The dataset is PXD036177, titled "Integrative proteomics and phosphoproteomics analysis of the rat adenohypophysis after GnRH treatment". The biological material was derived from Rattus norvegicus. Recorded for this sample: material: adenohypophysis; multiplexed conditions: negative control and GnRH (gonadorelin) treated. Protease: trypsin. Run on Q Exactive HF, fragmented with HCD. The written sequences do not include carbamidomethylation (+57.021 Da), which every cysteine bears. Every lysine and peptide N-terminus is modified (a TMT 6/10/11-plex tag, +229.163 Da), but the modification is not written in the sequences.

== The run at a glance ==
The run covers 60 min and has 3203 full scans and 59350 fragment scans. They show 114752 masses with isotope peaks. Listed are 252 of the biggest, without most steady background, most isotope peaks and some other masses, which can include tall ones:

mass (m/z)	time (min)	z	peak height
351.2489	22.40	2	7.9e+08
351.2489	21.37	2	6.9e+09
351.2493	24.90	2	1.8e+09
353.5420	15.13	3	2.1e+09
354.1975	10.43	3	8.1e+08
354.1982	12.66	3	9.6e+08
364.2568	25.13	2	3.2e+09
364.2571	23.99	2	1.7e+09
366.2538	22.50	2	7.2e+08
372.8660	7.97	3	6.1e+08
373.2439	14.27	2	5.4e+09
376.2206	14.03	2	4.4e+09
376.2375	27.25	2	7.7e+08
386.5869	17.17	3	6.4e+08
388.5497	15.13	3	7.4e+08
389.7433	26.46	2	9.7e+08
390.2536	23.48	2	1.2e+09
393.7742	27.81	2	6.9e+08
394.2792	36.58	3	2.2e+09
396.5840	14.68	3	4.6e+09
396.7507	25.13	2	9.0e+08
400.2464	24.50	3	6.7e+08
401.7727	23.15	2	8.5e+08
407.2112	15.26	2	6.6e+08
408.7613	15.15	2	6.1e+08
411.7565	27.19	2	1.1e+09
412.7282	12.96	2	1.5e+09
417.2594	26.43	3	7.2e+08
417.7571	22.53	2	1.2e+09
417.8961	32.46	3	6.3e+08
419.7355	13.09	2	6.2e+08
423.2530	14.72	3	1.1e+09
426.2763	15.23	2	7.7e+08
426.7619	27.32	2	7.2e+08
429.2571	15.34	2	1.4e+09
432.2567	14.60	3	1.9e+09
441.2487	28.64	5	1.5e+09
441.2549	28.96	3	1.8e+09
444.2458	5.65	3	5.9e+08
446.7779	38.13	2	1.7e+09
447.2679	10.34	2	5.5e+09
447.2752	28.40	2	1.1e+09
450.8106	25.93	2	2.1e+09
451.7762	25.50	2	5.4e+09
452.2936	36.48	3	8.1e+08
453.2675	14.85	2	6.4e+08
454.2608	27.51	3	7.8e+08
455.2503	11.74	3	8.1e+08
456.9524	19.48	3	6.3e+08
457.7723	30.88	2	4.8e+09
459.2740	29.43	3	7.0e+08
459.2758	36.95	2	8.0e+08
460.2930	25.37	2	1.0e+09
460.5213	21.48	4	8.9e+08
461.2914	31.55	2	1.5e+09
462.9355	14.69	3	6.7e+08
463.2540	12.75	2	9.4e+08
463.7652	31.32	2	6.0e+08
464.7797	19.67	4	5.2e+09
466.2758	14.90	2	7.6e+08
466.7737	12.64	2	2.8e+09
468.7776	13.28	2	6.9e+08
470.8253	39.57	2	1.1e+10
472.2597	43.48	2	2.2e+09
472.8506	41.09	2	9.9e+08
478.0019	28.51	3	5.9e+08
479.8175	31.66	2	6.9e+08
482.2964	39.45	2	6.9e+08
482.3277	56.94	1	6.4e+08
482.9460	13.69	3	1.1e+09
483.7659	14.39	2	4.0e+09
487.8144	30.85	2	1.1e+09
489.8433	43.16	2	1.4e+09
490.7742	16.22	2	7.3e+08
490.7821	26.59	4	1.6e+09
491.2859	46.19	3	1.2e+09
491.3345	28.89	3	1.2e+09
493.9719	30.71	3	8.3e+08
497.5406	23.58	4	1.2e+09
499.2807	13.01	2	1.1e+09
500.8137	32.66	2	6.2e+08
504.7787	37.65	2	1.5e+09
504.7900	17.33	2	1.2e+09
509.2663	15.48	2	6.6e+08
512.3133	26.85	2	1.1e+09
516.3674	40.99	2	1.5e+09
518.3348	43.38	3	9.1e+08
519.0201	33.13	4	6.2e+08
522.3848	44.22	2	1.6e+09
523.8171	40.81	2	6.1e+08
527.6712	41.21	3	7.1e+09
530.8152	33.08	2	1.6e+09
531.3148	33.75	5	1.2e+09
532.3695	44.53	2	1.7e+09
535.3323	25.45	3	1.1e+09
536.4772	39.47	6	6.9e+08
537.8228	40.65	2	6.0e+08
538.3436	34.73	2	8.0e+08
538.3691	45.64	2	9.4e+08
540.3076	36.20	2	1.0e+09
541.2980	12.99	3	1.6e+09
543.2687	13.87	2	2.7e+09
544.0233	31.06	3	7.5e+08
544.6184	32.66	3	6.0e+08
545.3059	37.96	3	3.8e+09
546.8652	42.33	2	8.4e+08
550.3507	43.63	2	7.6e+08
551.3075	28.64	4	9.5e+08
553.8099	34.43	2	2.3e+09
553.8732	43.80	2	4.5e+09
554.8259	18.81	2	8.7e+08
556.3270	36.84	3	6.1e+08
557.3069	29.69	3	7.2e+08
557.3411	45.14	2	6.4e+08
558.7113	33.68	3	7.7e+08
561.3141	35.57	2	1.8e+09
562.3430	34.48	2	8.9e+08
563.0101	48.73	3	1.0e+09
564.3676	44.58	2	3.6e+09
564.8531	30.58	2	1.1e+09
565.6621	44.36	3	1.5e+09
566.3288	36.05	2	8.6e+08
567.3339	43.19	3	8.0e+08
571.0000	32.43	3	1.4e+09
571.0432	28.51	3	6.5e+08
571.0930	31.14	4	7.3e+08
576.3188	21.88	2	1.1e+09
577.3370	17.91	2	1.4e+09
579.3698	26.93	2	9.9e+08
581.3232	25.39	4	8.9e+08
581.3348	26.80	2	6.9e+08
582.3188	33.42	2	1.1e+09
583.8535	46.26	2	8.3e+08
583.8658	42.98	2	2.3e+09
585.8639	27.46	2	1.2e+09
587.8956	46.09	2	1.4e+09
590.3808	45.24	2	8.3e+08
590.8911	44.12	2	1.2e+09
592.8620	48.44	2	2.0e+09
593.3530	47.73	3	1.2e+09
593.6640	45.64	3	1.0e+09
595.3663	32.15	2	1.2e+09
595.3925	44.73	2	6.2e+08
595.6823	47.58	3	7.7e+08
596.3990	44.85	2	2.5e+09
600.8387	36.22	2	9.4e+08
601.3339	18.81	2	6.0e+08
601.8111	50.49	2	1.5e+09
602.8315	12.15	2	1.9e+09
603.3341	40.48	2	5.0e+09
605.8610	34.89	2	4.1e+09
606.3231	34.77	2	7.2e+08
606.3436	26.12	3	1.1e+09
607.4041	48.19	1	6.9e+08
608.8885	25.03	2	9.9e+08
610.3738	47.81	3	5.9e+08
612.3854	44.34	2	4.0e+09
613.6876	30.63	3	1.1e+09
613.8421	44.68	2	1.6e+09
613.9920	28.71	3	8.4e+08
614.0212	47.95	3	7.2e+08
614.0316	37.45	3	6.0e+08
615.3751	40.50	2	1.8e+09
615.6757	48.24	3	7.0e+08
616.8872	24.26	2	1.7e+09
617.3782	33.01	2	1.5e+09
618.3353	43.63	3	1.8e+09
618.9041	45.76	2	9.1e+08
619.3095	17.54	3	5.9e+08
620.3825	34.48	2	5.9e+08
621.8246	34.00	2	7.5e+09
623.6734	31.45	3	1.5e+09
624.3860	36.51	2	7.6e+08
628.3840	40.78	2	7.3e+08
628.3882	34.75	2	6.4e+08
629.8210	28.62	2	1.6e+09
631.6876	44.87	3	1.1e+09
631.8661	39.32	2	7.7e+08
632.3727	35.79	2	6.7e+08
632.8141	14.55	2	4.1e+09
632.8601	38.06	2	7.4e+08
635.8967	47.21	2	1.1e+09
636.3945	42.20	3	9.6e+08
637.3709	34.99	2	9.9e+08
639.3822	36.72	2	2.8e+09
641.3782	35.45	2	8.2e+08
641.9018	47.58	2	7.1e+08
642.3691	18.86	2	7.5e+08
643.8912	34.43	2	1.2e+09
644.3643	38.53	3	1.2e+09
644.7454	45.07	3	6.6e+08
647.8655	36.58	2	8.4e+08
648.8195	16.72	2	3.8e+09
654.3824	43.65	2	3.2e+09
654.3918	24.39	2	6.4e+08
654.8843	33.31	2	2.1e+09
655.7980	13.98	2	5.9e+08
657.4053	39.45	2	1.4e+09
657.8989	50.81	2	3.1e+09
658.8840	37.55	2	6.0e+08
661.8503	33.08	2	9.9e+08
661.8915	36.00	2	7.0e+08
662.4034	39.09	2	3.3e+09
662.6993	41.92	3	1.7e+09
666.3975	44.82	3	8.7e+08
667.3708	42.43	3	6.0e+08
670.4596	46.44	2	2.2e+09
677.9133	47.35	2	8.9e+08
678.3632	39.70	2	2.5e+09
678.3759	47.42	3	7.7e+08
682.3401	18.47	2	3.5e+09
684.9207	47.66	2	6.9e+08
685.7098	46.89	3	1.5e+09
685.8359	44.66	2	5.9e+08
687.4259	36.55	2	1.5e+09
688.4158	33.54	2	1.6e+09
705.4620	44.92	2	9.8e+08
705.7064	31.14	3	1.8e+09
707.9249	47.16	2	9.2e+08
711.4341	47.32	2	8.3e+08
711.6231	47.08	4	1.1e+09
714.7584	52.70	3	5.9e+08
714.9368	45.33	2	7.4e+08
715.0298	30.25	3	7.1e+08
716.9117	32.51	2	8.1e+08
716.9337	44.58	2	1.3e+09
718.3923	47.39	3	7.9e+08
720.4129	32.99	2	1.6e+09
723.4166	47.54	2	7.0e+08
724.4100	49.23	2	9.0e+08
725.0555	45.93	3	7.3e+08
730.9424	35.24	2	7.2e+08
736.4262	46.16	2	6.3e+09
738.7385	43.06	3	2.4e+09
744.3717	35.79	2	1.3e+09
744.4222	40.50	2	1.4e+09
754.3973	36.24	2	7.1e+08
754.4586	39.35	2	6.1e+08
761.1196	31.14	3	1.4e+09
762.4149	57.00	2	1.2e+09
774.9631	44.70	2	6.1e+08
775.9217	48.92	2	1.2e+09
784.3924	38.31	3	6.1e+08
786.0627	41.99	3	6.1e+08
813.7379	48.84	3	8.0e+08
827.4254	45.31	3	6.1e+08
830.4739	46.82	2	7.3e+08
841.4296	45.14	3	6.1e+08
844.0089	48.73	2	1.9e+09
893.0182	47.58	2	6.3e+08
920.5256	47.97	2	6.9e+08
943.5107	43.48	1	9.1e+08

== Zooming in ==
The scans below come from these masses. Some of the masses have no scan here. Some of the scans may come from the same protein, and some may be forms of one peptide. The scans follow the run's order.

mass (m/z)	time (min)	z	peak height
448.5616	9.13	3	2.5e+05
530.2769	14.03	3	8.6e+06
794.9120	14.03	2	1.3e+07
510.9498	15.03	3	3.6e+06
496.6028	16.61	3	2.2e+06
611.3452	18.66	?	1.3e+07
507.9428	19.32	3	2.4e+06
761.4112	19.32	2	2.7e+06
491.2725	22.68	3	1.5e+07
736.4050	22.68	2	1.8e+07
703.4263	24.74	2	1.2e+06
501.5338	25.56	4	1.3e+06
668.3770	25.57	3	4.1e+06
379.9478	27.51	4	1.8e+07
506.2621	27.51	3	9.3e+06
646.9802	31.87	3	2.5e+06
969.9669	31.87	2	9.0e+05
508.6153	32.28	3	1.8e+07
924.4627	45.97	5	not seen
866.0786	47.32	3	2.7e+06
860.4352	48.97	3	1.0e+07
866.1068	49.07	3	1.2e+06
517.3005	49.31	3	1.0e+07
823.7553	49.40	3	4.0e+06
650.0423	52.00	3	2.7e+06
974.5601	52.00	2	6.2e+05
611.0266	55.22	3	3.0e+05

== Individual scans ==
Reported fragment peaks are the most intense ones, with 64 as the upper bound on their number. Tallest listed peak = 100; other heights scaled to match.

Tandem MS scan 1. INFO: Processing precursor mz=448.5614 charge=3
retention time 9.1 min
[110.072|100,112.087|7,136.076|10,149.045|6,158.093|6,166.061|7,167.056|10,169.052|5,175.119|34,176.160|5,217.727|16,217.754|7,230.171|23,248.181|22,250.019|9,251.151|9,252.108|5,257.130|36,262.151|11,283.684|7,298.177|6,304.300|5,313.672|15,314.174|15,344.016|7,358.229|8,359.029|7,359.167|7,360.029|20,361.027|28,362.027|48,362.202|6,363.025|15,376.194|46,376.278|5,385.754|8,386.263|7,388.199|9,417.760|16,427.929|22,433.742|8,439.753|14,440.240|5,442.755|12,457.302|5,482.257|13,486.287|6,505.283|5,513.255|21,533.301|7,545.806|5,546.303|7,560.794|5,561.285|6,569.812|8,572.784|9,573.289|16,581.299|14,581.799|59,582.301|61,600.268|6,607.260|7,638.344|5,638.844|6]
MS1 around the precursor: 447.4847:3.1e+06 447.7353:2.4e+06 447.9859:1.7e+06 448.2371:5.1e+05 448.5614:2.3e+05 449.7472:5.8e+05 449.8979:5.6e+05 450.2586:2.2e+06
Interpretation: HDLAASCQGR - 0.90
Source protein: Dermatan sulfate epimerase (Dse, A0A0G2JU02)
Matched peaks:
110.07,imm H
112.09,imm R-NH3
158.09,y1-NH3
175.12,y1
230.17,intact tag
252.11,y4-NH3++
298.18,b3++
482.26,b2
607.26,y5

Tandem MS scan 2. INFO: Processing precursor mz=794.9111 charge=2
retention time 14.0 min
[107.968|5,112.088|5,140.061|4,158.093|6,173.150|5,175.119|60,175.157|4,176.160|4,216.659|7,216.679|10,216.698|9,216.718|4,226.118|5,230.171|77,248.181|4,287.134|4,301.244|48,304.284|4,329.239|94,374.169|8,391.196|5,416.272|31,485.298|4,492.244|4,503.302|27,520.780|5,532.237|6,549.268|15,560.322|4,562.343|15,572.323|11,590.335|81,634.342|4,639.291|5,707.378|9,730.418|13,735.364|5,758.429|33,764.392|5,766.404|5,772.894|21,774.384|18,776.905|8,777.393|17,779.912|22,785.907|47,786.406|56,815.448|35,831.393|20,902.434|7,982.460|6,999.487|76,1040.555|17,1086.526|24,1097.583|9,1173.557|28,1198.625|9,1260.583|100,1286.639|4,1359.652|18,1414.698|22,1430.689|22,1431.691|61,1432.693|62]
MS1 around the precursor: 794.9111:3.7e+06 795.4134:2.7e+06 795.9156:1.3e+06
Interpretation: VSSSPAGPQGTSER - 0.99
Source protein: Protein mono-ADP-ribosyltransferase PARP12 (Parp12, A6IET7)
Matched peaks:
112.09,imm R-NH3
158.09,y1-NH3
175.12,y1
226.12,PQ internal
230.17,intact tag
287.13,y2-NH3
301.24,a1
329.24,b1
374.17,y3-NH3
391.20,y3
416.27,b2
485.30,b3-H2O
492.24,y4
503.30,b3
532.24,y5-NH3
549.27,y5
562.34,a4
572.32,b4-H2O
590.34,b4
758.43,b6
774.38,y7
785.91,prec-H2O++
786.41,prec-NH3++
815.45,b7
831.39,y8
902.43,y9
982.46,y10-NH3
999.49,y10
1040.56,b9
1086.53,y11
1097.58,b10
1173.56,y12
1198.63,b11
1260.58,y13
1414.70,b13

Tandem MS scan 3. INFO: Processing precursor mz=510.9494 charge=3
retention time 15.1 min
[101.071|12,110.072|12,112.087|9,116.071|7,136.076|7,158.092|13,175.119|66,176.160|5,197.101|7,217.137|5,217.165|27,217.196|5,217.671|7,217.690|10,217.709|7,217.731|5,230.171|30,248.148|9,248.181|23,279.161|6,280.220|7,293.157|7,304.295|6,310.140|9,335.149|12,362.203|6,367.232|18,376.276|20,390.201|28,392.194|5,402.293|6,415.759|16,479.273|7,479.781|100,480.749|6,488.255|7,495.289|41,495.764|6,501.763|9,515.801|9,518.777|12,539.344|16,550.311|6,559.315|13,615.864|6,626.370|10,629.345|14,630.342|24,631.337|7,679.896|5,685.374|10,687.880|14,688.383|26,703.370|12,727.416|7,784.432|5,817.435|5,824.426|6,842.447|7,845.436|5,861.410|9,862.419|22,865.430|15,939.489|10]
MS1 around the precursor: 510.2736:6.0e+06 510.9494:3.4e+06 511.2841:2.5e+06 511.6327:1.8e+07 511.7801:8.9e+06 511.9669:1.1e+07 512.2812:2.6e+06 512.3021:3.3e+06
Interpretation: HQPPDTSYK - 0.99
Source protein: TBC1 domain family member 4 (Tbc1d4, D3ZGN0)
Matched peaks:
101.07,imm Q
110.07,imm H
136.08,imm Y
230.17,intact tag
248.15,b2++
310.14,PPD internal
367.23,b1
376.28,y1
495.29,b2
518.78,y7++
539.34,y2
626.37,y3
727.42,y4
824.43,y5-H2O
842.45,y5
939.49,y6

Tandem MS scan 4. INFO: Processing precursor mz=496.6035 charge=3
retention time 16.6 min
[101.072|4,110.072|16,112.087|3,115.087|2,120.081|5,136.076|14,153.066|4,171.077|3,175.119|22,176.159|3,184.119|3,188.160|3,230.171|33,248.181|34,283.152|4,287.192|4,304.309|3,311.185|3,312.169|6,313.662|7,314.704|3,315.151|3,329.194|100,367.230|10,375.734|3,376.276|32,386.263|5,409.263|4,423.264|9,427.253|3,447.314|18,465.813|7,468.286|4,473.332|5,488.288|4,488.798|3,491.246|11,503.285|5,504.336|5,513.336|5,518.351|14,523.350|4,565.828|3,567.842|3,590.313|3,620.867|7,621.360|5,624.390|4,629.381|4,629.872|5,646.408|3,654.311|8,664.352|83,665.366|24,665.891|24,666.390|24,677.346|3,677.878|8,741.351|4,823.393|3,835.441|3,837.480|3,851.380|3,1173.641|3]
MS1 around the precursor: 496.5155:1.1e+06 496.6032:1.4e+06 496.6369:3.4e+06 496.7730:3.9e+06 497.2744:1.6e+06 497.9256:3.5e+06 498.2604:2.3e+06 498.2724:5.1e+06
Interpretation: GM(ox)GYSTQAAK - 0.99
Source protein: Negative regulator of ubiquitin-like proteins 1 (Nub1, A0ABK0LZ87)
Matched peaks:
101.07,imm Q
136.08,imm Y
230.17,intact tag
287.19,b1
376.28,y1
427.25,b3-CH4SO
447.31,y2
491.25,b3
518.35,y3
590.31,b4-CH4SO
629.38,y4-NH3
646.41,y4
654.31,b4
677.35,b5-CH4SO
741.35,b5

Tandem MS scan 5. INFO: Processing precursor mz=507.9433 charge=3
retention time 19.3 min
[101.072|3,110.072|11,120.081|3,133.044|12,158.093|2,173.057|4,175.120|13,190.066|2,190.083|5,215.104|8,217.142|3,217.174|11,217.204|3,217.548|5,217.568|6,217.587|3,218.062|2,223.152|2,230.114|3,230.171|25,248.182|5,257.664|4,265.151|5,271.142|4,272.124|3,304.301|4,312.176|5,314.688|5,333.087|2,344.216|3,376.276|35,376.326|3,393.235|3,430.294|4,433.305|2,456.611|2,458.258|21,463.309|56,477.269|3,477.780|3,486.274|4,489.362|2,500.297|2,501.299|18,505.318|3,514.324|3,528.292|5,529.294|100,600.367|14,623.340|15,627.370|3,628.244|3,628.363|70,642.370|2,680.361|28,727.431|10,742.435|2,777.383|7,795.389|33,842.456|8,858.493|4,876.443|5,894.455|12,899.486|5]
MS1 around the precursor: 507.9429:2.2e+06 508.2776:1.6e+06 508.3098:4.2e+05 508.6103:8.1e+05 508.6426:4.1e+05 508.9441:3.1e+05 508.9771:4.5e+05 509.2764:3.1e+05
Interpretation: GGNAVVDGCSK - 0.99
Source protein: Glutamate--cysteine ligase catalytic subunit (Gclc, P19468)
Matched peaks:
133.04,imm C(cam)
173.06,DG internal
190.07,GC-CO internal
215.10,VD internal
218.06,GC internal
223.15,y2-H2O++
230.17,intact tag
272.12,VDG internal
312.18,y3++
333.09,DGC internal
344.22,b2
376.28,y1
458.26,b3
463.31,y2
501.30,a4
529.29,b4
600.37,a5
623.34,y3
628.36,b5
680.36,y4
727.43,b6
777.38,y5-H2O
795.39,y5
842.46,b7
876.44,y6-H2O
894.46,y6
899.49,b8

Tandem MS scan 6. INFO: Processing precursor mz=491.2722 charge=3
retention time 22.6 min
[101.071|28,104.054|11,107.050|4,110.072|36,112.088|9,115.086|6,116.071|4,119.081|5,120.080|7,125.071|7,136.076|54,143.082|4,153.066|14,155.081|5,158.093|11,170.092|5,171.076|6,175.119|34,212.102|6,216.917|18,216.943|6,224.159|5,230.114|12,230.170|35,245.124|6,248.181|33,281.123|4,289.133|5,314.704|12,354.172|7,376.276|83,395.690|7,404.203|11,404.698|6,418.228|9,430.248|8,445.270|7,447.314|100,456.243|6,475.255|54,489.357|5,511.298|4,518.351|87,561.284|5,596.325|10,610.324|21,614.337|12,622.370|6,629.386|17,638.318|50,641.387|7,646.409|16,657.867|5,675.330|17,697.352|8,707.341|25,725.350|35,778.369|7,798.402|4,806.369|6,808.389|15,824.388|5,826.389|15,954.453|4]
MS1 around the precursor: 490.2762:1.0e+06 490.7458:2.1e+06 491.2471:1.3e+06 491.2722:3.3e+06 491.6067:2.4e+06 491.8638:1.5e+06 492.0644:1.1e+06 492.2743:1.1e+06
Against scan 4, the neutral mass is about 15.99 Da lighter. Recurring here: that scan's y1, y2, y3 and y4. Moved by the same mass: that scan's b3 to 475.26, b4 to 638.32, b5 to 725.35.
Interpretation: GMGYSTQAAK - 0.99
Source protein: Negative regulator of ubiquitin-like proteins 1 (Nub1, A0ABK0LZ87)
Matched peaks:
101.07,imm Q
104.05,imm M
115.09,AA-CO internal
136.08,imm Y
143.08,AA internal
212.10,TQ-H2O internal
224.16,y2++
230.11,TQ internal
230.17,intact tag
376.28,y1
418.23,b2
447.31,y2
475.26,b3
518.35,y3
610.32,a4
629.39,y4-NH3
638.32,b4
646.41,y4
697.35,a5
707.34,b5-H2O
725.35,b5
808.39,b6-H2O
954.45,b7

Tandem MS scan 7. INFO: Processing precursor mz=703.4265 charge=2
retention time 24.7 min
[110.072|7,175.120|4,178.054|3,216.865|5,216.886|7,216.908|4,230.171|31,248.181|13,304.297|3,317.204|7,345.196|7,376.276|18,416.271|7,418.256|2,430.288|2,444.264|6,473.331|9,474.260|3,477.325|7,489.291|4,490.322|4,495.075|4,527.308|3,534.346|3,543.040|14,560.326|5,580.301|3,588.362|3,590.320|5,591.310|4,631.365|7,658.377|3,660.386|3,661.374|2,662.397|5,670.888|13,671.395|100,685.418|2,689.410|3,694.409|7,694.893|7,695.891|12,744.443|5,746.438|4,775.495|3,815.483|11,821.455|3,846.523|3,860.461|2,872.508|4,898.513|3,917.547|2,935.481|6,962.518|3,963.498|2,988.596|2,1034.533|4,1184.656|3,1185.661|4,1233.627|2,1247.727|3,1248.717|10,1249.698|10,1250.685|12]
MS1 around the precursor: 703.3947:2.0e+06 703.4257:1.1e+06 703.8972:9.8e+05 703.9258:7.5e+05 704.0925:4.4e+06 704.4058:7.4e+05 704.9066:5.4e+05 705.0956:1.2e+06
Interpretation: STAAALQSAK - 0.99
Source protein: TBC1 domain family member 4 (Tbc1d4, D3ZGN0)
Matched peaks:
230.17,intact tag
317.20,b1
376.28,y1
418.26,b2
430.29,y2-NH3
489.29,b3
534.35,y3
560.33,b4
631.37,b5
662.40,y4
694.41,prec-H2O++
744.44,b6
775.50,y5
846.52,y6
872.51,b7
917.55,y7
988.60,y8

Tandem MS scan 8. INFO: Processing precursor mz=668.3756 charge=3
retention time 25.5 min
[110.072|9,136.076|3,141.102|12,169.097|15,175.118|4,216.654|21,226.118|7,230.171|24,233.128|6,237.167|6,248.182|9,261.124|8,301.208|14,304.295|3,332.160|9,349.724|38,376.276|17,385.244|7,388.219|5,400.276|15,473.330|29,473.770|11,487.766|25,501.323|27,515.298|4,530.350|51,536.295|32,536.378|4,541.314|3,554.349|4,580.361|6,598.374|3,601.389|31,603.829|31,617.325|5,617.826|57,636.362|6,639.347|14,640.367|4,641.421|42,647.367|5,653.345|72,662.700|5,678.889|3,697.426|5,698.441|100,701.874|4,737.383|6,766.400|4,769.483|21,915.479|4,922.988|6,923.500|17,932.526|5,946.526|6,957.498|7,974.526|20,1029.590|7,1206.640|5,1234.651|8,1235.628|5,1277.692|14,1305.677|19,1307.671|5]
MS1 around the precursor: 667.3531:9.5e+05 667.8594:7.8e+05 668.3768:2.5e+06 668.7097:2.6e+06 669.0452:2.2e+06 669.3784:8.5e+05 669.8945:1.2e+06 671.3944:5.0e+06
Interpretation: YRPEAQPYAPAGPK - 0.99
Source protein: Tight junction protein ZO-1 (Tjp1, A0A0G2K2P5)
Matched peaks:
136.08,imm Y
141.10,AP-CO internal
169.10,AP internal
226.12,QP internal
230.17,intact tag
233.13,PY-CO internal
237.17,y2++
261.12,PY internal
332.16,PYA internal
349.72,y5++
376.28,y1
385.24,y6++
388.22,b4++
473.33,y2
487.77,b6++
515.30,y8++
530.35,y3
536.30,b7++
601.39,y4
617.83,b8++
653.35,b9++
662.70,prec-NH3+++
698.44,y5
701.87,b10++
737.38,b11++
769.48,y6
932.53,y7
946.53,a6
957.50,b6-NH3
974.53,b6
1029.59,y8
1234.65,b8
1277.69,a9
1305.68,b9

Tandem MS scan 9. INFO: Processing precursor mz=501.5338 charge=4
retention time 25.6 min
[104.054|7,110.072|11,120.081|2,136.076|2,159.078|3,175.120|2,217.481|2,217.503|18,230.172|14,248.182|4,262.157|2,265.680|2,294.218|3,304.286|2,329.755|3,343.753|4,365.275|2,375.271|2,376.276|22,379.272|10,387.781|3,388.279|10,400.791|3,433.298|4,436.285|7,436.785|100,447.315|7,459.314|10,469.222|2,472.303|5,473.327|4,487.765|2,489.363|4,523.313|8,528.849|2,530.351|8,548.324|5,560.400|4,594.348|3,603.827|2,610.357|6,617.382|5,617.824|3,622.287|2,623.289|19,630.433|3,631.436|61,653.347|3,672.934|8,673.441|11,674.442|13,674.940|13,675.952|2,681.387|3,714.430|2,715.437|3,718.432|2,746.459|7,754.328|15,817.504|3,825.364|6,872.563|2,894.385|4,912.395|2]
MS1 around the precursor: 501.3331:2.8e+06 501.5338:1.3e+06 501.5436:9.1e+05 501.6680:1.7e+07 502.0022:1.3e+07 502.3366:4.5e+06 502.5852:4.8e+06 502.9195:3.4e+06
Same neutral mass as scan 8, at another charge and at about the same time. Recurring here: that scan's b6++, b8++, b9++, y1, y2 and y3.
Interpretation: YRPEAQPYAPAGPK - 0.90
Source protein: Tight junction protein ZO-1 (Tjp1, A0A0G2K2P5)
Matched peaks:
136.08,imm Y
230.17,intact tag
265.68,y3++
376.28,y1
473.33,y2
487.77,b6++
530.35,y3
617.82,b8++
653.35,b9++
Likely co-fragmented peptide: KVADALAK [z=3] - y2 447.32, y3 560.40, y4 631.44, y5 746.46, y6 817.50, b4 872.56

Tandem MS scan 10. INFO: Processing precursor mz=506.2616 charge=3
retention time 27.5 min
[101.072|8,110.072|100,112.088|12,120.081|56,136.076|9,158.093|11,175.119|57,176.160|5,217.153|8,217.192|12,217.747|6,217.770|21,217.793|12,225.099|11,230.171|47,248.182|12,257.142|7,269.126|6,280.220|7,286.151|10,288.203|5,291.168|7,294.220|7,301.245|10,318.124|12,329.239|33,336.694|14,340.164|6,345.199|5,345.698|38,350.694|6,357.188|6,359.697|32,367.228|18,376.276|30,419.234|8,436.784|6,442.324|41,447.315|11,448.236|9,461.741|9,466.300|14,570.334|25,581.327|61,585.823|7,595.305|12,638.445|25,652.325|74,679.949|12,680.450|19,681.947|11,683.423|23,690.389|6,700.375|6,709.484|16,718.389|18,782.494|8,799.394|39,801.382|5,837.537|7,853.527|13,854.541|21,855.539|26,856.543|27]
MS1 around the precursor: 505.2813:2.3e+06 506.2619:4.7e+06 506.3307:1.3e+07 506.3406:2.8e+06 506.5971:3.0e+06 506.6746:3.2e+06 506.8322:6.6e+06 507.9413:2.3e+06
Interpretation: HVDHFGFICR - 0.99
Source protein: TBC1 domain family member 4 (Tbc1d4, D3ZGN0)
Matched peaks:
110.07,imm H
112.09,imm R-NH3
120.08,imm F
158.09,y1-NH3
175.12,y1
230.17,intact tag
291.17,b3++
318.12,y2-NH3
350.69,b4-H2O++
359.70,b4++
367.23,b1
448.24,y3
461.74,b6++
466.30,b2
581.33,b3
595.31,y4
652.33,y5
690.39,a4
700.38,b4-H2O
718.39,b4
799.39,y6

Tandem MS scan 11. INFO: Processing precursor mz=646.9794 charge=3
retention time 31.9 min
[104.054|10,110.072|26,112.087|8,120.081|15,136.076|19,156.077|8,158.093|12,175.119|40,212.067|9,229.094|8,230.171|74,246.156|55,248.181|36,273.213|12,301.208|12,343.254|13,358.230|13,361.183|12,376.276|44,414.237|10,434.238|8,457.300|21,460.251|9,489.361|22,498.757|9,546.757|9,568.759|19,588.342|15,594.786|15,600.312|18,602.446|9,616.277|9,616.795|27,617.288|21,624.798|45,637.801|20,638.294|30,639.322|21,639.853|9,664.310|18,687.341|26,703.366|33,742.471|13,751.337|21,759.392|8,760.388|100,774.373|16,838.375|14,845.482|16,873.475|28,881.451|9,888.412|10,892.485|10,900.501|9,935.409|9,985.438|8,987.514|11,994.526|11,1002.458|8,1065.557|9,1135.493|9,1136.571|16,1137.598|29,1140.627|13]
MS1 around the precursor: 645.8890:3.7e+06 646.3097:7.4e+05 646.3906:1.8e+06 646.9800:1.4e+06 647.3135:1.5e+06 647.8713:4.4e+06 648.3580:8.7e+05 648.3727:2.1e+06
Interpretation: INMN(deam)GINNSSGM(ox)VDAR - 0.99
Source protein: Ubiquitin-conjugating enzyme E2 variant 2 (Ube2v2, Q7M767)
Matched peaks:
104.05,imm M
112.09,imm R-NH3
158.09,y1-NH3
175.12,y1
230.17,intact tag
246.16,y2
343.25,b1
361.18,y3
457.30,b2
460.25,y4
588.34,b3
600.31,y6-CH4SO
664.31,y6
687.34,y7-CH4SO
703.37,b4
751.34,y7
760.39,b5
774.37,y8-CH4SO
838.38,y8
845.48,a6
873.48,b6
987.51,b7
1002.46,y10-CH4SO

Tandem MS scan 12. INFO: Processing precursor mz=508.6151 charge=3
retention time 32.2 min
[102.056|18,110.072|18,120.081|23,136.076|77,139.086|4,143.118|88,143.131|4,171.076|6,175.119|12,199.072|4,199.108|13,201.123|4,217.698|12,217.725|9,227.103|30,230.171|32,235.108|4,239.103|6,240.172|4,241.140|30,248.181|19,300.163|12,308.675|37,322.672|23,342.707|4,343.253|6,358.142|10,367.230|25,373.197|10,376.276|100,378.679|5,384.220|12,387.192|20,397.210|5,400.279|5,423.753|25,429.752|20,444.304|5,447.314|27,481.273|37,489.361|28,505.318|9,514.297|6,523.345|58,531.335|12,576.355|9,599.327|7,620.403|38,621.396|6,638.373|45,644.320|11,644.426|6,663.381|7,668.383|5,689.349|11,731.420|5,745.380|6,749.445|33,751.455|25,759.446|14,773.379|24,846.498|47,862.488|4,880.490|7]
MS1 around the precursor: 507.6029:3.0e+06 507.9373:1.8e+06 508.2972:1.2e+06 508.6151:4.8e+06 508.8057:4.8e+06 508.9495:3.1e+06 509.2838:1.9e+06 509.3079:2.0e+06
Interpretation: HNYELDFK - 0.99
Source protein: Protein mono-ADP-ribosyltransferase PARP12 (Parp12, A6IET7)
Matched peaks:
102.06,imm E
110.07,imm H
120.08,imm F
136.08,imm Y
230.17,intact tag
241.14,b2++
322.67,b3++
367.23,b1
376.28,y1
378.68,b4-NH3++
387.19,b4++
481.27,b2
523.35,y2
638.37,y3
745.38,a4
751.46,y4
773.38,b4
862.49,y5-H2O
880.49,y5

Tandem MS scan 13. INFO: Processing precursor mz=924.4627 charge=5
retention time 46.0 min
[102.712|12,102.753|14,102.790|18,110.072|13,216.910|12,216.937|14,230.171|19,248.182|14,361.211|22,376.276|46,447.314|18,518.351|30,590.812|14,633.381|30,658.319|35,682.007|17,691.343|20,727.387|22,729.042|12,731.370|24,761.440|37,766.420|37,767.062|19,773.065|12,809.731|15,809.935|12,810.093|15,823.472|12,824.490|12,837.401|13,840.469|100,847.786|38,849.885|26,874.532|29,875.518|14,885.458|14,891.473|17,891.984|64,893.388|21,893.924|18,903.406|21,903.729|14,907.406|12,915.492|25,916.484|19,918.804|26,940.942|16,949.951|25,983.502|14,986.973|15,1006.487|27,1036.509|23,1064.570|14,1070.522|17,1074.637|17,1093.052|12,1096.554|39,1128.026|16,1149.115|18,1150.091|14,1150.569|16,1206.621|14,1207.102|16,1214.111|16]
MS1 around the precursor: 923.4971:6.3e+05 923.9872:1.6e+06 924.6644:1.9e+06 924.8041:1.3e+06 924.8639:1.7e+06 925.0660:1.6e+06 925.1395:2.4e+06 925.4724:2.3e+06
Interpretation: STVHDQEHIMEHLEGVINQPEAEM(ox)SPQELQLHYFK - 0.90
Source protein: Multiple coagulation factor deficiency protein 2 homolog (Mcfd2, Q8K5B3)
Matched peaks:
110.07,imm H
230.17,intact tag
376.28,y1
658.32,b15+++
691.34,b16+++
729.04,b17+++
731.37,y16+++
766.42,y10++
767.06,b18+++
809.73,b19+++
809.94,y11++
823.47,y4
837.40,b12++
949.95,b14-NH3++
983.50,y14++
986.97,b15++
1036.51,b16++
1093.05,b17++
1096.55,y16++
1150.09,b18++
1214.11,b19++

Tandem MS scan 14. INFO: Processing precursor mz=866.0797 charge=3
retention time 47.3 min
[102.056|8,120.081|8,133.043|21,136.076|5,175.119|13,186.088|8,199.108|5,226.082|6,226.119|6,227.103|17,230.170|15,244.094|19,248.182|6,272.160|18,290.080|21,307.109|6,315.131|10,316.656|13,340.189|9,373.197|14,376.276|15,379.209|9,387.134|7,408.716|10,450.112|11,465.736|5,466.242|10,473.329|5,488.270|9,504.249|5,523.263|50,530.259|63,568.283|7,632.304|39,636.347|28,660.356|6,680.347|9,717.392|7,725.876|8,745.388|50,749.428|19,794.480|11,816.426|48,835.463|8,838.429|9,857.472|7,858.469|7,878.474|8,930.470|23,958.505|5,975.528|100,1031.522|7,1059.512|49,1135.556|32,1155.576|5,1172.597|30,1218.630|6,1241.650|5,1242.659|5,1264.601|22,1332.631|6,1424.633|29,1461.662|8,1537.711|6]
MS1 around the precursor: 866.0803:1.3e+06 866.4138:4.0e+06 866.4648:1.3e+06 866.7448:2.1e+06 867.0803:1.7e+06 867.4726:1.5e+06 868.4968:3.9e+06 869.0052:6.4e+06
Interpretation: CNQIANELCECPELLGSGFR - 0.99
Source protein: Glutamate--cysteine ligase catalytic subunit (Gclc, P19468)
Matched peaks:
102.06,imm E
120.08,imm F
133.04,imm C(cam)
175.12,y1
186.09,AN internal
199.11,PE-CO internal
226.08,NE-H2O internal
227.10,PE internal
230.17,intact tag
244.09,NE internal
290.08,CE internal
315.13,ANE internal
340.19,PEL internal
379.21,y3
387.13,ECP internal
450.11,CEC internal
466.24,y4
488.27,y9++
504.25,b2
523.26,y5
568.28,y10++
632.30,b3
636.35,y6
717.39,a4
745.39,b4
749.43,y7
816.43,b5
878.47,y8
930.47,b6
958.51,y9-NH3
975.53,y9
1031.52,a7
1059.51,b7
1135.56,y10
1155.58,b8-NH3
1172.60,b8
1264.60,y11
1332.63,b9
1424.63,y12
1461.66,b10
1537.71,y13

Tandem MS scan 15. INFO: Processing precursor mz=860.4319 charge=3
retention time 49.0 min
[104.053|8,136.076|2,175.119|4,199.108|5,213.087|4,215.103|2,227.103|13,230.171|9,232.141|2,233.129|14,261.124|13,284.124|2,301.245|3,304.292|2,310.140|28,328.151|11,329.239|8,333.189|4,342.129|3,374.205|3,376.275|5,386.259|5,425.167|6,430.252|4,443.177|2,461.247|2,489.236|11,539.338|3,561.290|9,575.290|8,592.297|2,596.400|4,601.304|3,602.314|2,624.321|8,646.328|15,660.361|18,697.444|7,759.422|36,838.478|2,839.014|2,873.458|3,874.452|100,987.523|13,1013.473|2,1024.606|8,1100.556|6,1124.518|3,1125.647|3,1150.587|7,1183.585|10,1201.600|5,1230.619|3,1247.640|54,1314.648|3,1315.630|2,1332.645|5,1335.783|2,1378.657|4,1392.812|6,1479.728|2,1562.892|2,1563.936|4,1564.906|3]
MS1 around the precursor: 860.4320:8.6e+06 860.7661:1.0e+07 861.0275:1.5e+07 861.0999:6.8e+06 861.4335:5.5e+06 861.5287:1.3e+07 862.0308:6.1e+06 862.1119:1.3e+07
Interpretation: AEMVVDPETMPYLDIANQTGR - 0.99
Source protein: Negative regulator of ubiquitin-like proteins 1 (Nub1, A0ABK0LZ87)
Matched peaks:
104.05,imm M
136.08,imm Y
175.12,y1
199.11,PE-CO internal
213.09,DP internal
215.10,VD internal
227.10,PE internal
230.17,intact tag
232.14,y2
233.13,PY-CO internal
261.12,PY internal
310.14,PET-H2O internal
328.15,PET internal
333.19,y3
342.13,DPE internal
374.21,PYL internal
430.25,b2
443.18,DPET internal
461.25,y4
489.24,PYLD internal
561.29,b3
575.29,y5
624.32,y11++
646.33,y6
660.36,b4
759.42,b5
874.45,b6
987.52,y9
1100.56,b8
1150.59,y10
1183.59,b9-H2O
1201.60,b9
1230.62,y11-NH3
1247.64,y11
1332.65,b10
1479.73,y13

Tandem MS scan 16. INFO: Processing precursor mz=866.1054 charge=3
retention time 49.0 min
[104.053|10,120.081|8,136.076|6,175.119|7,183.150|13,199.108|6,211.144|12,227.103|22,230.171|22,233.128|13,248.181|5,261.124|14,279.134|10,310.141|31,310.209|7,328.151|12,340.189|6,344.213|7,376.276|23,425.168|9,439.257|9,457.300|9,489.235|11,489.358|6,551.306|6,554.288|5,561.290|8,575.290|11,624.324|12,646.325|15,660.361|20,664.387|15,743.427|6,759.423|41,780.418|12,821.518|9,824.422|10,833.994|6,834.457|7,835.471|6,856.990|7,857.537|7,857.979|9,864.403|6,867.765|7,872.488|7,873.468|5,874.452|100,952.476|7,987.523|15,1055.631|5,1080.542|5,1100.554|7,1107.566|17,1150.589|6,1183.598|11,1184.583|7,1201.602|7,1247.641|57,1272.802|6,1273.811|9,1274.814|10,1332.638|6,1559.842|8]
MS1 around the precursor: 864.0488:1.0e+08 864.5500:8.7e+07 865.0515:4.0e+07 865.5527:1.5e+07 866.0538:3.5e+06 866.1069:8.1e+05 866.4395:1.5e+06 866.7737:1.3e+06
Interpretation: AEMVVDPETM(ox)PYLDIANQTGR as its M+1 isotope - 0.85
Source protein: Negative regulator of ubiquitin-like proteins 1 (Nub1, A0ABK0LZ87)
Matched peaks:
104.05,imm M
136.08,imm Y
175.12,y1
199.11,PE-CO internal
227.10,PE internal
230.17,intact tag
233.13,PY-CO internal
261.12,PY internal
310.14,PET-H2O internal
328.15,PET internal
489.24,PYLD internal
561.29,b3
575.29,y5
624.32,y11++
646.33,y6
660.36,b4
759.42,b5
874.45,b6
987.52,y9
1100.55,b8
1150.59,y10
1183.60,b9-H2O
1201.60,b9
1247.64,y11

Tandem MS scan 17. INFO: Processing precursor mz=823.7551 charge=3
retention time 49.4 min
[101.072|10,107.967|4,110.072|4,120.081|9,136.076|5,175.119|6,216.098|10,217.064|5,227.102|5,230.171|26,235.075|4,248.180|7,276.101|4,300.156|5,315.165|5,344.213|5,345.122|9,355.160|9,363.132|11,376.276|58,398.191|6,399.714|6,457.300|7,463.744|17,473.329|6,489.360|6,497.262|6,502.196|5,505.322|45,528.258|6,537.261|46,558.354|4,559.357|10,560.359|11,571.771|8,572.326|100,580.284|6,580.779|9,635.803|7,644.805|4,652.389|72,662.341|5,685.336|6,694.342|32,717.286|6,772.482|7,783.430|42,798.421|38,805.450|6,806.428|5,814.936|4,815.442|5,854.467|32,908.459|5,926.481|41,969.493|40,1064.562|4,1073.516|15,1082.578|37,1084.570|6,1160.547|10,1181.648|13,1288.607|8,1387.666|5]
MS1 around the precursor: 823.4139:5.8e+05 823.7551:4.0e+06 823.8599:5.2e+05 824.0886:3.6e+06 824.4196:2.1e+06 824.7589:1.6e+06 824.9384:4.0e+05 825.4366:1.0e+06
Interpretation: NLDPEQM(ox)SQVLDAMFEK - 0.99
Source protein: cAMP-dependent protein kinase type II-beta regulatory subunit (Prkar2b, P12369)
Matched peaks:
101.07,imm Q
120.08,imm F
216.10,SQ internal
217.06,M(ox)S-H2O internal
227.10,PE internal
230.17,intact tag
235.08,M(ox)S internal
276.10,QM(ox) internal
300.16,LDA internal
315.17,SQV internal
344.21,b1
345.12,QM(ox)S-H2O internal
355.16,PEQ internal
363.13,QM(ox)S internal
376.28,y1
457.30,b2
502.20,PEQM(ox) internal
505.32,y2
572.33,b3
652.39,y3
717.29,PEQM(ox)SQ internal
783.43,y4
798.42,b5
854.47,y5
926.48,b6
969.49,y6
1064.56,y7-H2O
1073.52,b7
1082.58,y7
1160.55,b8
1181.65,y8
1288.61,b9
1387.67,b10

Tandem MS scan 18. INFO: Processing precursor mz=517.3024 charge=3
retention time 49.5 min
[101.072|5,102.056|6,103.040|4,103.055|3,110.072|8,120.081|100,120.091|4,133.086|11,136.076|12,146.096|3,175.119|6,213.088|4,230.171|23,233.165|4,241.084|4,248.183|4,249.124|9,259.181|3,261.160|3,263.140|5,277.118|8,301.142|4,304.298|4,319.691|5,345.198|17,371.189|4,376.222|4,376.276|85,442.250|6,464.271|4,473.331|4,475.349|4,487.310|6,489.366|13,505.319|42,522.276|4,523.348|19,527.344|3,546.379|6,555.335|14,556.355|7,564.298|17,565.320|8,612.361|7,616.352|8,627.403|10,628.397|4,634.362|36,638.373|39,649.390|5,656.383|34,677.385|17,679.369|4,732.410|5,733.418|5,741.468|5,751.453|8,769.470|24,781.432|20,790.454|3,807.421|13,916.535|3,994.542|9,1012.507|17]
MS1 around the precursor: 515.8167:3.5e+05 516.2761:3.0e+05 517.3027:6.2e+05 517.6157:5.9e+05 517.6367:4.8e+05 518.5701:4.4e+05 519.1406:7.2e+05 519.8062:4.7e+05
Interpretation: DPLTLFEEK - 0.99
Source protein: Glutamate--cysteine ligase catalytic subunit (Gclc, P19468)
Matched peaks:
102.06,imm E
120.08,imm F
230.17,intact tag
233.17,LF-CO internal
249.12,FE-CO internal
261.16,LF internal
277.12,FE internal
345.20,b1
376.28,y1
442.25,b2
487.31,y2-H2O
505.32,y2
527.34,a3
555.34,b3
616.35,y3-H2O
634.36,y3
638.37,b4-H2O
656.38,b4
741.47,a5
751.45,b5-H2O
769.47,b5
781.43,y4
916.54,b6

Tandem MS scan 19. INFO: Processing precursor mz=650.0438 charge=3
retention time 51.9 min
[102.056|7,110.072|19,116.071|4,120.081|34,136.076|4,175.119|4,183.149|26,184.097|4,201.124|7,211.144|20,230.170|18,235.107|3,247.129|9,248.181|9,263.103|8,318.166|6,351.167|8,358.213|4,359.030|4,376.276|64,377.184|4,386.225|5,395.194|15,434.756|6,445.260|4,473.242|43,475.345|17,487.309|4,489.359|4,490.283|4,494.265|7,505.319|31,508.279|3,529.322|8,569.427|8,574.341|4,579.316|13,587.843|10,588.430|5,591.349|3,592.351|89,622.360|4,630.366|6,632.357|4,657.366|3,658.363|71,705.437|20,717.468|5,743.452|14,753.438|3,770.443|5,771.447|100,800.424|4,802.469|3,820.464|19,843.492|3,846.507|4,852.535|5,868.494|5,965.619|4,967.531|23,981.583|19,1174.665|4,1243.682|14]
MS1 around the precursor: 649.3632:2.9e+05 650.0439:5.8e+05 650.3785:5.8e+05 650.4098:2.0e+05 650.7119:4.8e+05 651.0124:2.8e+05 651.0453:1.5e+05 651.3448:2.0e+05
Interpretation: GLEEIPIFDISEK - 0.99
Source protein: Telomere-associated protein RIF1 (Rif1, A0A8I6AHX2)
Matched peaks:
102.06,imm E
120.08,imm F
183.15,IP-CO internal
201.12,IS internal
211.14,IP internal
230.17,intact tag
235.11,FD-CO internal
263.10,FD internal
358.21,PIF internal
376.28,y1
473.24,PIFD internal
487.31,y2-H2O
505.32,y2
529.32,b3
574.34,y3-H2O
592.35,y3
630.37,a4
658.36,b4
705.44,y4
743.45,a5
753.44,b5-H2O
771.45,b5
820.46,y5
868.49,b6
967.53,y6
981.58,b7
1243.68,b9

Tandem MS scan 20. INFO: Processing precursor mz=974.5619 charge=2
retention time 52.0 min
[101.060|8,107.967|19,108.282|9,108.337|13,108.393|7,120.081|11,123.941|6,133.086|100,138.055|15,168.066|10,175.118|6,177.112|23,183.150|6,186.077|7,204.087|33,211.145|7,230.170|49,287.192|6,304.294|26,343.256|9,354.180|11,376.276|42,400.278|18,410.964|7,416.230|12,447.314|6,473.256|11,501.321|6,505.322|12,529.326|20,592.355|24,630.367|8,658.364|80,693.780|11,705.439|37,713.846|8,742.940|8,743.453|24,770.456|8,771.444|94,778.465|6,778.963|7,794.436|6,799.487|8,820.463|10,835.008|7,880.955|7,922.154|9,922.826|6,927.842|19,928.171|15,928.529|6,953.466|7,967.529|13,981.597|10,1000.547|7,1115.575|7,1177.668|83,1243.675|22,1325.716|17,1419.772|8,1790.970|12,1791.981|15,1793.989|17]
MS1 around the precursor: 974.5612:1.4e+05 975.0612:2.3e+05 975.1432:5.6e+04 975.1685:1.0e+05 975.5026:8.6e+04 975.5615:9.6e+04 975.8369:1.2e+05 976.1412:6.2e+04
Same neutral mass as scan 19, at another charge and at about the same time. Shared peaks include that scan's b7, b9, y1, y2, y3, y4, y5 and y6.
Interpretation: GLEEIPIFDISEK - 0.99
Source protein: Telomere-associated protein RIF1 (Rif1, A0A8I6AHX2)
Matched peaks:
120.08,imm F
183.15,IP-CO internal
211.15,IP internal
230.17,intact tag
287.19,b1
376.28,y1
400.28,b2
501.32,a3
505.32,y2
529.33,b3
592.36,y3
630.37,a4
658.36,b4
705.44,y4
743.45,a5
771.44,b5
820.46,y5
967.53,y6
981.60,b7
1177.67,y8
1243.68,b9
1419.77,y10

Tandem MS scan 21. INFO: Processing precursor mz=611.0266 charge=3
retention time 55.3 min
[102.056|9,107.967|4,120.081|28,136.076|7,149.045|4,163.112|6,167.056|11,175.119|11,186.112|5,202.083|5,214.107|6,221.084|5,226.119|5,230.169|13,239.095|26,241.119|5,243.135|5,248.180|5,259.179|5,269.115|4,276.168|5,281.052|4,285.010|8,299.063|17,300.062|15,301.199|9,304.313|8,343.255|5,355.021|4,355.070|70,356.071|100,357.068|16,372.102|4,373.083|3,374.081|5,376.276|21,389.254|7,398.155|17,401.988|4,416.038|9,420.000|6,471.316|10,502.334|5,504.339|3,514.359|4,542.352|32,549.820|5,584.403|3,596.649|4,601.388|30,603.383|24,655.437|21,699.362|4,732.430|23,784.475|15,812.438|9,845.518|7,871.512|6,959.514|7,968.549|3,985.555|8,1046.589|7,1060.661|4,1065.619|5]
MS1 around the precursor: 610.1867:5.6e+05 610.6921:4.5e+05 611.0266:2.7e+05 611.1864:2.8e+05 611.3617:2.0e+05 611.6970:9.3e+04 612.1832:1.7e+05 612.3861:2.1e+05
Interpretation: IQALESNLETLLTR as its M+1 isotope - 0.99
Source protein: TBC1 domain family member 4 (Tbc1d4, D3ZGN0)
Matched peaks:
102.06,imm E
175.12,y1
230.17,intact tag
276.17,y2
343.26,b1
389.25,y3
471.32,b2
502.33,y4
514.36,a3
542.35,b3
603.38,y5
655.44,b4
732.43,y6
784.48,b5
845.52,y7
871.51,b6
985.56,b7
1046.59,y9

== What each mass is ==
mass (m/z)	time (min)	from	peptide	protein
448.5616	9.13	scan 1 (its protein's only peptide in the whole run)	HDLAASCQGR	Dse (rests on one peptide)
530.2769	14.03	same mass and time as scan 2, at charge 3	VSSSPAGPQGTSER	Parp12
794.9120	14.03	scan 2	VSSSPAGPQGTSER	Parp12
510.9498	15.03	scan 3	HQPPDTSYK	Tbc1d4
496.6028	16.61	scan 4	GM(ox)GYSTQAAK	Nub1
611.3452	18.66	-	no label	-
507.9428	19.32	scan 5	GGNAVVDGCSK	Gclc
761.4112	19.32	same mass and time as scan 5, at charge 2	GGNAVVDGCSK	Gclc
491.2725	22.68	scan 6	GMGYSTQAAK	Nub1
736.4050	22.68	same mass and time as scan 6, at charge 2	GMGYSTQAAK	Nub1
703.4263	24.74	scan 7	STAAALQSAK	Tbc1d4
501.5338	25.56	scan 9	YRPEAQPYAPAGPK	Tjp1
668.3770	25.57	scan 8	YRPEAQPYAPAGPK	Tjp1
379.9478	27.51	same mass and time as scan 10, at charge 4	HVDHFGFICR	Tbc1d4
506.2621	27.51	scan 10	HVDHFGFICR	Tbc1d4
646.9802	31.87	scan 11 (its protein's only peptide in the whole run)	INMN(deam)GINNSSGM(ox)VDAR	Ube2v2 (rests on one peptide)
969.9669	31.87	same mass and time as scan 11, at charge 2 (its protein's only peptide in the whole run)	INMN(deam)GINNSSGM(ox)VDAR	Ube2v2 (rests on one peptide)
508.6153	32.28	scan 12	HNYELDFK	Parp12
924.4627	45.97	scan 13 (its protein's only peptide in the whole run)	STVHDQEHIMEHLEGVINQPEAEM(ox)SPQELQLHYFK	Mcfd2 (rests on one peptide)
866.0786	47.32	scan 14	CNQIANELCECPELLGSGFR	Gclc
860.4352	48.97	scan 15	AEMVVDPETMPYLDIANQTGR	Nub1
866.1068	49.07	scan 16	AEMVVDPETM(ox)PYLDIANQTGR as its M+1 isotope	Nub1
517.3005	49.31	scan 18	DPLTLFEEK	Gclc
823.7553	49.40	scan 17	NLDPEQM(ox)SQVLDAMFEK	Prkar2b
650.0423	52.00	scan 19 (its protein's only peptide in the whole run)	GLEEIPIFDISEK	Rif1 (rests on one peptide)
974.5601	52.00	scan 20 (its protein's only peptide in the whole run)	GLEEIPIFDISEK	Rif1 (rests on one peptide)
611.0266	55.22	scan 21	IQALESNLETLLTR as its M+1 isotope	Tbc1d4

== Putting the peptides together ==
- Scans 2 and 12: 2 peptides of Protein mono-ADP-ribosyltransferase PARP12 (Parp12, A6IET7). These scans cover residues 249-262 and 439-446 of its 706 residues.
- Scans 3, 7, 10 and 21: 4 peptides of TBC1 domain family member 4 (Tbc1d4, D3ZGN0). These scans cover residues 403-412, 447-456, 955-963 and 1237-1250 of its 1308 residues.
- Scans 4, 6, 15 and 16: 2 peptides of Negative regulator of ubiquitin-like proteins 1 (Nub1, A0ABK0LZ87). These scans cover residues 208-228 and 447-456 of its 621 residues.
- Scans 5, 14 and 18: 3 peptides of Glutamate--cysteine ligase catalytic subunit (Gclc, P19468). These scans cover residues 378-386, 493-503 and 605-624 of its 637 residues.